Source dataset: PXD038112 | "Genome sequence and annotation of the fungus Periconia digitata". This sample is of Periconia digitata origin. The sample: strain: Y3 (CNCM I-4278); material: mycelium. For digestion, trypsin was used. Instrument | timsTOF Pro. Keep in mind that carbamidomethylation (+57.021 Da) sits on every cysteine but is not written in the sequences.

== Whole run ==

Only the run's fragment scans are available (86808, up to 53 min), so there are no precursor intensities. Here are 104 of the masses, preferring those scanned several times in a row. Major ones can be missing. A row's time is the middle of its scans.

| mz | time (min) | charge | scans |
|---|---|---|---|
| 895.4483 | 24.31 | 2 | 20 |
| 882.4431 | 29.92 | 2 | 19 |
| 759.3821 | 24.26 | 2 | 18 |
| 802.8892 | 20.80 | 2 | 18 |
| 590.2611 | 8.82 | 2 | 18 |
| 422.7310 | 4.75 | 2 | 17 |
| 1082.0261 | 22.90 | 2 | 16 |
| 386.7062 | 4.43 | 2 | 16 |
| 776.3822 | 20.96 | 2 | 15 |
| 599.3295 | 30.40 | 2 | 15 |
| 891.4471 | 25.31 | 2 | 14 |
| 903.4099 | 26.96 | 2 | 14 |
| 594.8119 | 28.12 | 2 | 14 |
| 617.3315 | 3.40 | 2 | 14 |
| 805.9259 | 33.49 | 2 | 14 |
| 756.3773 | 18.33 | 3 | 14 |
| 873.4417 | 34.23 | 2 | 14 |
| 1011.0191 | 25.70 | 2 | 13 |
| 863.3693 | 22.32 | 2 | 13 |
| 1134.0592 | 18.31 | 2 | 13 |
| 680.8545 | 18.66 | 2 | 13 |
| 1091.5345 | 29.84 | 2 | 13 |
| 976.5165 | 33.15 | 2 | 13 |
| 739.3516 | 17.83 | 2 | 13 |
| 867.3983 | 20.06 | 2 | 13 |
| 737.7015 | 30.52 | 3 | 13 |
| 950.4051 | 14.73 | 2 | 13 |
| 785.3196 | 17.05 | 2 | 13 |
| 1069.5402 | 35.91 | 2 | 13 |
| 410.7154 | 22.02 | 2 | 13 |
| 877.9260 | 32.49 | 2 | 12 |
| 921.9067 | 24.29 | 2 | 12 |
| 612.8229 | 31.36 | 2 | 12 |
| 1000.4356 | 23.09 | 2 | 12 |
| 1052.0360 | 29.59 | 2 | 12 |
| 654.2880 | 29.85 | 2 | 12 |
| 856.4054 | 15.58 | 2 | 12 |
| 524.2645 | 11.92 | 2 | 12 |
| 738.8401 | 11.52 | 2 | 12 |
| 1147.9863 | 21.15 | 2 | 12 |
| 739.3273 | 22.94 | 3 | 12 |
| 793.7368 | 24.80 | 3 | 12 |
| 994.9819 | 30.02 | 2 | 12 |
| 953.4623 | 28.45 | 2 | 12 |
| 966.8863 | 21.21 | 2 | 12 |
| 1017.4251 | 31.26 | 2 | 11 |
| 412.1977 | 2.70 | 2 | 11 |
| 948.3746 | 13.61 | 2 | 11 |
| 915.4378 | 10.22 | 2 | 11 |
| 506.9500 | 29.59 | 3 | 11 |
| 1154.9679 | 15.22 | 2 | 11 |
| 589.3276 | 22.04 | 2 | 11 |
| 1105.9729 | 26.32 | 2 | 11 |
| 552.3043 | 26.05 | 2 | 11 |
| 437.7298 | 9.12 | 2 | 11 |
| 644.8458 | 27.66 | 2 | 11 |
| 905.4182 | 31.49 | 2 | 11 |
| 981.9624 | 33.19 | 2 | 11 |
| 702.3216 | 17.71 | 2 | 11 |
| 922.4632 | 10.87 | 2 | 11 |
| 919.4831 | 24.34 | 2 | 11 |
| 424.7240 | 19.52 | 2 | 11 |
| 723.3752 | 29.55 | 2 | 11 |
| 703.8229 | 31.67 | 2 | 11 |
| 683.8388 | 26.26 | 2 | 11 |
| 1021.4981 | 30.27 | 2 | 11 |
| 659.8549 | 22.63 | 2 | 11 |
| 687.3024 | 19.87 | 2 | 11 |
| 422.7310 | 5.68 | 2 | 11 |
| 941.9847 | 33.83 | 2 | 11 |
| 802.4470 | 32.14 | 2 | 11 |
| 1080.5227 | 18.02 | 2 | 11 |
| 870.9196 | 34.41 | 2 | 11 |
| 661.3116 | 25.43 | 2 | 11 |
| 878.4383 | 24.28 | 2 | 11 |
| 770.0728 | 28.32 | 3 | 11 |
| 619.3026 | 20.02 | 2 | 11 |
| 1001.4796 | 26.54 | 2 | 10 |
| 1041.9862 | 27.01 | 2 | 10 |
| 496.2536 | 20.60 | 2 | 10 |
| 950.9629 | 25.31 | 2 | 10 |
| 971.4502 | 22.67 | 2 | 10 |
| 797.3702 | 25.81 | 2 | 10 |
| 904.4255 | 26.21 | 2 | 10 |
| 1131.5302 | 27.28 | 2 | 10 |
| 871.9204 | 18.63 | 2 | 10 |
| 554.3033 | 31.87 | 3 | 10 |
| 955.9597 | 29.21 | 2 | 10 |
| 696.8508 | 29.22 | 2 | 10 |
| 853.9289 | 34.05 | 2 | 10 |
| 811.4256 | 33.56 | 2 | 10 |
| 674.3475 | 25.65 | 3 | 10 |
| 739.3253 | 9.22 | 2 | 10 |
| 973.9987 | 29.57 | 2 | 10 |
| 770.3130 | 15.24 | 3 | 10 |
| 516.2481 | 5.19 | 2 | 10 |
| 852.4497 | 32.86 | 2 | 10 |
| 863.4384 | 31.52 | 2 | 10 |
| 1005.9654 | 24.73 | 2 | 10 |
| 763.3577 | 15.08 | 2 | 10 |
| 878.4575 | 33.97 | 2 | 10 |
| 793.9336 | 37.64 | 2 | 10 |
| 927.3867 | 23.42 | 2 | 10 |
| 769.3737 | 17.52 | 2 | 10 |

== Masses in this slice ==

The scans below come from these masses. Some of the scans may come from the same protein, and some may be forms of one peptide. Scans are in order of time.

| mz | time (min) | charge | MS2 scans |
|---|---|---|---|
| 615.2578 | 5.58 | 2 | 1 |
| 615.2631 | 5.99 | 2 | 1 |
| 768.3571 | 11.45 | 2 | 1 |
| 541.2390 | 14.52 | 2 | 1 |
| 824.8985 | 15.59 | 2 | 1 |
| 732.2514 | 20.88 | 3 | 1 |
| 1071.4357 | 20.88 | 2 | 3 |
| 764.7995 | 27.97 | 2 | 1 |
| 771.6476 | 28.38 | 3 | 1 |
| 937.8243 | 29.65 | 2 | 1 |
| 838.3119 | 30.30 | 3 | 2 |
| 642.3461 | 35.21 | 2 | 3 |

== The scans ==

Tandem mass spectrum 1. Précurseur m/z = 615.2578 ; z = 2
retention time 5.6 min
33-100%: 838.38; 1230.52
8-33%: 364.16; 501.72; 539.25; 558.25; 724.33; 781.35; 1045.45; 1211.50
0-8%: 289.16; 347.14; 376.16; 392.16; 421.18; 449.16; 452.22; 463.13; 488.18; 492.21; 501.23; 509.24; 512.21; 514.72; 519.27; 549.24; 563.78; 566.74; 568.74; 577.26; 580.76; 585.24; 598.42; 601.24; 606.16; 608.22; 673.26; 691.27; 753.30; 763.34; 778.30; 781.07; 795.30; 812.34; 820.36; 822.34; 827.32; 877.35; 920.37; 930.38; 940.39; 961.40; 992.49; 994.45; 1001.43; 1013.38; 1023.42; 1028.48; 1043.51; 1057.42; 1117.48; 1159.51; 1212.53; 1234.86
Call: GGGGYGGGQSYGGR, probability 0.99
Source protein: RRM domain-containing protein (PDIGIT_LOCUS2081, A0A9W4U7F3)
Peak assignments: 289.16 = y3, 452.22 = y4, 539.25 = y5, 724.33 = y7, 781.35 = y8, 838.38 = y9, 1001.43 = y10, 501.23 = y10++, 558.25 = y12++, 392.16 = b5, 691.27 = b9, 778.30 = b10, 763.34 = y8-H2O, 820.36 = y9-H2O, 492.21 = y10-H2O++, 549.24 = y12-H2O++, 488.18 = b7-H2O, 673.26 = b9-H2O, 364.16 = a5

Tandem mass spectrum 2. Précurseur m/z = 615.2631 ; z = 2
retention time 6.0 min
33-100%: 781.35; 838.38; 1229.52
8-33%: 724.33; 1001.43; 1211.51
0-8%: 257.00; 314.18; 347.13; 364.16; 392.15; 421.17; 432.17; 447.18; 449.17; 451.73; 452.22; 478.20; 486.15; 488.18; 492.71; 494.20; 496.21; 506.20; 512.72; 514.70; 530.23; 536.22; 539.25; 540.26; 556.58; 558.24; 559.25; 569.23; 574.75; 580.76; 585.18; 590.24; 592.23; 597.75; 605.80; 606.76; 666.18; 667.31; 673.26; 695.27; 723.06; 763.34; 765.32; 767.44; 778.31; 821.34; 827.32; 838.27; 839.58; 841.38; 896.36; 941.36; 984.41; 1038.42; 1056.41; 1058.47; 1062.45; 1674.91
Same precursor as scan 1 and at about the same time. Recurring here: scan 1's b10, y4, y5, y7, y8, y9, y10 and y12++.
Call: GGGGYGGGQSYGGR, probability 0.99
Source protein: RRM domain-containing protein (PDIGIT_LOCUS2081, A0A9W4U7F3)
Peak assignments: 452.22 = y4, 539.25 = y5, 667.31 = y6, 724.33 = y7, 781.35 = y8, 838.38 = y9, 1001.43 = y10, 1058.47 = y11, 558.24 = y12++, 392.15 = b5, 449.17 = b6, 506.20 = b7, 778.31 = b10, 941.36 = b11, 763.34 = y8-H2O, 821.34 = y9-NH3, 984.41 = y10-NH3, 492.71 = y10-NH3++, 488.18 = b7-H2O, 673.26 = b9-H2O, 364.16 = a5, 606.76 = precursor-NH3++, 1229.52 = precursor

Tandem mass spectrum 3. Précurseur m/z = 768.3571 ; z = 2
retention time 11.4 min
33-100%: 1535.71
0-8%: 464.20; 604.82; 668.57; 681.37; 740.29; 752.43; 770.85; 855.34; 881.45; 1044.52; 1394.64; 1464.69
Call: AAGEYYEAHQQLR, probability 0.90
Source protein: DUF410-domain-containing protein (PDIGIT_LOCUS6906, A0A9W4UDD6)
Peak assignments: 681.37 = y5, 752.43 = y6, 881.45 = y7, 1044.52 = y8, 1464.69 = y12, 855.34 = b8, 1535.71 = precursor

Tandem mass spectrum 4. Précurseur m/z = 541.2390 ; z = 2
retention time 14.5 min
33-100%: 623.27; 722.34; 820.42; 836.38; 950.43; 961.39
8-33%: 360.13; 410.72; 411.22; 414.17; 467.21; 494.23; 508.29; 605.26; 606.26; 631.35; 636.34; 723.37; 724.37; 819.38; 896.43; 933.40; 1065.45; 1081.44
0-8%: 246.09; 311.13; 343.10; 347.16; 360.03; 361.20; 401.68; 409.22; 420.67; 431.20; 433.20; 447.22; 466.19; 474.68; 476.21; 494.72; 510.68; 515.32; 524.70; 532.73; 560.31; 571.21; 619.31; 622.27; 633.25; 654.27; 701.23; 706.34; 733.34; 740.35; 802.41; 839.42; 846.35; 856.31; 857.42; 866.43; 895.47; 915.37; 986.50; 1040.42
Call: MNNVEFDGR, probability 0.99
Source protein: RRM domain-containing protein (PDIGIT_LOCUS2081, A0A9W4U7F3)
Peak assignments: 347.16 = y3, 494.23 = y4, 623.27 = y5, 722.34 = y6, 836.38 = y7, 950.43 = y8, 246.09 = b2, 360.13 = b3, 476.21 = y4-H2O, 605.26 = y5-H2O, 933.40 = y8-NH3, 467.21 = y8-NH3++, 343.10 = b3-NH3, 571.21 = b5-NH3, 532.73 = precursor-NH3++

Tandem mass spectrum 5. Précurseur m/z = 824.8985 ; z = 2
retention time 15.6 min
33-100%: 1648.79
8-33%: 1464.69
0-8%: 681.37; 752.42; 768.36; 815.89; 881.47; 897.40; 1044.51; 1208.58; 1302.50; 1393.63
Compared with scan 3, this peptide measures about 113.08 Da heavier. Shared peaks include that scan's y5, y6, y7, y8 and y12.
Call: IAAGEYYEAHQQLR, probability 0.90
Source protein: DUF410-domain-containing protein (PDIGIT_LOCUS6906, A0A9W4UDD6)
Peak assignments: 681.37 = y5, 752.42 = y6, 881.47 = y7, 1044.51 = y8, 1393.63 = y11, 1464.69 = y12, 768.36 = b7, 897.40 = b8, 815.89 = precursor-H2O++

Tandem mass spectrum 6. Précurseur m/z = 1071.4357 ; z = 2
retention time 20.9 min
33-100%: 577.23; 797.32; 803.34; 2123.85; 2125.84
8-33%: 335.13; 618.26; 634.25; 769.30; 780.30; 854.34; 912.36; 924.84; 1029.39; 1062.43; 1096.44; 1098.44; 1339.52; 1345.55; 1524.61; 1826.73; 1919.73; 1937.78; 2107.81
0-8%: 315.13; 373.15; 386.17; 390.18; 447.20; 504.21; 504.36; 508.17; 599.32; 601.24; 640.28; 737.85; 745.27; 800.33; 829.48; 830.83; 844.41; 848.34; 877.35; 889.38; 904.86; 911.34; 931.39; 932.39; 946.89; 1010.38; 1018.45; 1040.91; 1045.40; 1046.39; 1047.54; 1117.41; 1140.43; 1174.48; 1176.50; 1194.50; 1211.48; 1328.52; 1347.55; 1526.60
Call: GGYGGGQGYGGGQDQGQNGGGQW, probability 0.99
Source protein: RRM domain-containing protein (PDIGIT_LOCUS2081, A0A9W4U7F3)
Peak assignments: 390.18 = y3, 447.20 = y4, 504.21 = y5, 618.26 = y6, 803.34 = y8, 931.39 = y9, 1174.48 = y11, 1345.55 = y14, 335.13 = b4, 577.23 = b7, 634.25 = b8, 797.32 = b9, 854.34 = b10, 1096.44 = b13, 1211.48 = b14, 1339.52 = b15, 1524.61 = b17, 1937.78 = b22, 373.15 = y3-NH3, 601.24 = y6-NH3, 1029.39 = y10-NH3, 1328.52 = y14-NH3, 780.30 = b9-NH3, 1919.73 = b22-H2O, 1062.43 = precursor-H2O++

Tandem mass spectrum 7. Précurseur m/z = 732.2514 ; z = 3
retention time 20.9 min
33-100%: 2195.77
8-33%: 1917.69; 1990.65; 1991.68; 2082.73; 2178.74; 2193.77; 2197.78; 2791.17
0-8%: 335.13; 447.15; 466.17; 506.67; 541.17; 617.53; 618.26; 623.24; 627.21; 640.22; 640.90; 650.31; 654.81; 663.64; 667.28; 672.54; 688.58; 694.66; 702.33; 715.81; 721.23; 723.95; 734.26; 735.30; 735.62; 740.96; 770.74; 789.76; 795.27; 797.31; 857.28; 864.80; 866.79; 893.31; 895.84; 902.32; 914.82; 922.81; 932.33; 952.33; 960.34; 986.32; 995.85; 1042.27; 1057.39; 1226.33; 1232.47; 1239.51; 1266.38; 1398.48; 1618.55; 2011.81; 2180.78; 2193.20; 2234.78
Call: GGYGGGQGYGGGQDQGQNGGGQW plus an iron(III) ion in place of three protons (+52.911 Da), site not determined, probability 0.40
Source protein: RRM domain-containing protein (PDIGIT_LOCUS2081, A0A9W4U7F3), if the peptide is right
Peak assignments: 618.26 = y6, 1398.48 = y14, 1618.55 = y16, 1917.69 = y20, 335.13 = b4, 797.31 = b9, 1990.65 = b22, 1266.38 = y12-H2O

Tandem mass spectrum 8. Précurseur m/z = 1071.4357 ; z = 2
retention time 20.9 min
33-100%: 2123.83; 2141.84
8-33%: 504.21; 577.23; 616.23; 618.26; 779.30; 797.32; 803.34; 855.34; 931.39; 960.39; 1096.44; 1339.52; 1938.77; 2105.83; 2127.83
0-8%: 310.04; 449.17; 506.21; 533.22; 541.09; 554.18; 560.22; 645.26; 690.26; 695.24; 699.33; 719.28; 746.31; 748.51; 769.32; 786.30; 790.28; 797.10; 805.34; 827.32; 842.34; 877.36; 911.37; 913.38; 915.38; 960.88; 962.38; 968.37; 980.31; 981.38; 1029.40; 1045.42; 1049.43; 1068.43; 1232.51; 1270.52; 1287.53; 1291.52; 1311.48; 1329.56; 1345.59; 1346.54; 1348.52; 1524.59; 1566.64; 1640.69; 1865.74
The same precursor as scan 6 and at about the same time. The peaks in common include that scan's b9, b13, b15, b17, y5, y6, y8 and y9.
Call: GGYGGGQGYGGGQDQGQNGGGQW, probability 0.90
Source protein: RRM domain-containing protein (PDIGIT_LOCUS2081, A0A9W4U7F3)
Peak assignments: 504.21 = y5, 618.26 = y6, 746.31 = y7, 803.34 = y8, 931.39 = y9, 449.17 = b6, 577.23 = b7, 797.32 = b9, 911.37 = b11, 968.37 = b12, 1096.44 = b13, 1339.52 = b15, 1524.59 = b17, 786.30 = y8-NH3, 1029.40 = y10-NH3, 1270.52 = y13-H2O, 616.23 = b8-H2O, 779.30 = b9-H2O, 769.32 = a9, 2141.84 = precursor

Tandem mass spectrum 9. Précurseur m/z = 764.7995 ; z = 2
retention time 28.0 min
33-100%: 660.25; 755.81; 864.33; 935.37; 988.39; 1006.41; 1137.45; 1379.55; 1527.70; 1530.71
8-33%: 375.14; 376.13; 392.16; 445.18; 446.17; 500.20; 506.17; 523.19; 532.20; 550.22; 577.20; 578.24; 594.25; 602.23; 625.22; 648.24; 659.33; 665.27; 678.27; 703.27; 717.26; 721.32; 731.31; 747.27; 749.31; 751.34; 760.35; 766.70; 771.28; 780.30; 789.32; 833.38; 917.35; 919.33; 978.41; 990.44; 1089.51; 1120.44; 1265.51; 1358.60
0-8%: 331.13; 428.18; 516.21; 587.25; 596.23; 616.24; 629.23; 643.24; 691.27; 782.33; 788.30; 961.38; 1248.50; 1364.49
Call: FAQDSEADAAMQNM, probability 0.99
Source protein: RRM domain-containing protein (PDIGIT_LOCUS2081, A0A9W4U7F3)
Peak assignments: 392.16 = y3, 523.19 = y4, 594.25 = y5, 665.27 = y6, 780.30 = y7, 678.27 = b6, 749.31 = b7, 864.33 = b8, 935.37 = b9, 1006.41 = b10, 1137.45 = b11, 1265.51 = b12, 1379.55 = b13, 375.14 = y3-NH3, 506.17 = y4-NH3, 577.20 = y5-NH3, 648.24 = y6-NH3, 1364.49 = y13-NH3, 532.20 = b5-NH3, 660.25 = b6-H2O, 731.31 = b7-H2O, 917.35 = b9-H2O, 988.39 = b10-H2O, 1120.44 = b11-NH3, 1248.50 = b12-NH3, 721.32 = a7, 978.41 = a10, 755.81 = precursor-H2O++, 445.18 = AMQN internal

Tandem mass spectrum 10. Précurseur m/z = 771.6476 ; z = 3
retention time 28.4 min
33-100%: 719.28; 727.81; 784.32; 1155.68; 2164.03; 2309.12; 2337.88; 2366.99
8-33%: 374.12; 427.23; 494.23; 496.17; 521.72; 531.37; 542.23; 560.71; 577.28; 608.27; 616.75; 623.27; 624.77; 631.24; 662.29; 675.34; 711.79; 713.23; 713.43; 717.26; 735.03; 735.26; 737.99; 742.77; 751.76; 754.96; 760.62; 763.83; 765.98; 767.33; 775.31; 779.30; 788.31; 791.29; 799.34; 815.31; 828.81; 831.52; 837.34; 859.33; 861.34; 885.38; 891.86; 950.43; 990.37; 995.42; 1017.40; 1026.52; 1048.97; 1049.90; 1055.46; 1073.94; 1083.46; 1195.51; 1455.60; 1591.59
Relative to scan 4, the neutral mass is about 1231.46 Da heavier. The peaks in common include that scan's y4, y5 and y8. Moved by the same mass: that scan's b3 to 1591.59 (b15 here).
Call: AQDSEADAAMQNMNNVEFDGR, probability 0.90
Source protein: RRM domain-containing protein (PDIGIT_LOCUS2081, A0A9W4U7F3)
Peak assignments: 494.23 = y4, 623.27 = y5, 950.43 = y8, 1195.51 = y10, 662.29 = y11++, 727.81 = y12++, 891.86 = y16++, 717.26 = b7, 788.31 = b8, 859.33 = b9, 990.37 = b10, 1591.59 = b15, 719.28 = y12-NH3++, 765.98 = precursor-NH3+++

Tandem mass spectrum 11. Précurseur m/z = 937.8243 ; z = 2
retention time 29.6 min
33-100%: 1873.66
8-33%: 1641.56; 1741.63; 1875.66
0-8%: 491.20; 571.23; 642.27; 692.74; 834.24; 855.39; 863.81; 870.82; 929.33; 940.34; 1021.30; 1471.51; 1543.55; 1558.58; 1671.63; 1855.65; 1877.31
Call: no reliable match

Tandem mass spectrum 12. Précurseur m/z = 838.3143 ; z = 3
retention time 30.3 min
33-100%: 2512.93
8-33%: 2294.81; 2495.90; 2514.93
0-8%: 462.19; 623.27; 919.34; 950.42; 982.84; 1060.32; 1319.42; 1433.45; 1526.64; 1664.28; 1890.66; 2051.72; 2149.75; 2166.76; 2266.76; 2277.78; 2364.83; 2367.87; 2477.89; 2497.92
Call: FAQDSEADAAMQNMNNVEFDGR with an iron(III) ion in place of three protons (+52.911 Da) (unlocalised), probability 0.40
Source protein: RRM domain-containing protein (PDIGIT_LOCUS2081, A0A9W4U7F3), if the peptide is right
Peak assignments: 623.27 = y5, 950.42 = y8, 982.84 = y17++, 2051.72 = y18, 2294.81 = y20, 462.19 = b4, 1890.66 = b17, 2166.76 = b19, 2277.78 = y20-NH3, 2149.75 = b19-NH3

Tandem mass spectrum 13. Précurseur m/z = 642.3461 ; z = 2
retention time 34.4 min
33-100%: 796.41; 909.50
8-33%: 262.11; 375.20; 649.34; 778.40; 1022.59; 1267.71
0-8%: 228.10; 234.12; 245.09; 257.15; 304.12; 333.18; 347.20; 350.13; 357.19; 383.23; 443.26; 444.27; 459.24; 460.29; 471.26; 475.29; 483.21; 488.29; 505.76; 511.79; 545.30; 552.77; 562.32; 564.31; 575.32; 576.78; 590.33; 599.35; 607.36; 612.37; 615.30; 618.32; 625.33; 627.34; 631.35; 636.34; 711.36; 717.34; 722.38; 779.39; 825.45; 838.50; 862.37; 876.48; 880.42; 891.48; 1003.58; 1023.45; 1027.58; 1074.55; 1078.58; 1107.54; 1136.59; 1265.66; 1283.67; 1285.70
Call: FNLLFSSSLQK, probability 0.99
Source protein: DUF410-domain-containing protein (PDIGIT_LOCUS6906, A0A9W4UDD6)
Peak assignments: 475.29 = y4, 562.32 = y5, 649.34 = y6, 796.41 = y7, 909.50 = y8, 1022.59 = y9, 511.79 = y9++, 262.11 = b2, 375.20 = b3, 488.29 = b4, 722.38 = b6, 545.30 = y5-NH3, 631.35 = y6-H2O, 778.40 = y7-H2O, 779.39 = y7-NH3, 891.48 = y8-H2O, 245.09 = b2-NH3, 357.19 = b3-H2O, 471.26 = b4-NH3, 618.32 = b5-NH3, 234.12 = a2, 347.20 = a3, 460.29 = a4

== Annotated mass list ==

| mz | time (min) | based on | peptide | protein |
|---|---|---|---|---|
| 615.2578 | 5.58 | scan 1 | GGGGYGGGQSYGGR | RRM domain-containing protein (A0A9W4U7F3) |
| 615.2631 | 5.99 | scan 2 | GGGGYGGGQSYGGR | RRM domain-containing protein (A0A9W4U7F3) |
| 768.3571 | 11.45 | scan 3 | AAGEYYEAHQQLR | DUF410-domain-containing protein (A0A9W4UDD6) |
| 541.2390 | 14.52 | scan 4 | MNNVEFDGR | RRM domain-containing protein (A0A9W4U7F3) |
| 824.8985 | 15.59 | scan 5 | IAAGEYYEAHQQLR | DUF410-domain-containing protein (A0A9W4UDD6) |
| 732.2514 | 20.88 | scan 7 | GGYGGGQGYGGGQDQGQNGGGQW and an iron(III) ion in place of three protons (+52.911 Da), position not fixed by the fragments (only a guess) | RRM domain-containing protein (A0A9W4U7F3), if the peptide is right |
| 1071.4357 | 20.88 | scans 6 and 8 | GGYGGGQGYGGGQDQGQNGGGQW | RRM domain-containing protein (A0A9W4U7F3) |
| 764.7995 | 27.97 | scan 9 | FAQDSEADAAMQNM | RRM domain-containing protein (A0A9W4U7F3) |
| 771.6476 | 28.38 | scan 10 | AQDSEADAAMQNMNNVEFDGR | RRM domain-containing protein (A0A9W4U7F3) |
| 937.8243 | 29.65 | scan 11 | unlabelled | - |
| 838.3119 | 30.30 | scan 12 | FAQDSEADAAMQNMNNVEFDGR plus an iron(III) ion in place of three protons (+52.911 Da), site not determined (only a guess) | RRM domain-containing protein (A0A9W4U7F3), if the peptide is right |
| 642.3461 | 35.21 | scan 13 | FNLLFSSSLQK | DUF410-domain-containing protein (A0A9W4UDD6) |

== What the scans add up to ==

- Scans 1, 2, 4, 6, 8, 9 and 10: 5 peptides of RRM domain-containing protein (PDIGIT_LOCUS2081, A0A9W4U7F3). These scans cover residues 50-71, 102-115 and 140-162 of its 162 residues. Scans 7 and 12 may belong here too.
- Scans 3, 5 and 13: 3 peptides of DUF410-domain-containing protein (PDIGIT_LOCUS6906, A0A9W4UDD6). These scans cover residues 16-29 and 199-209 of its 326 residues.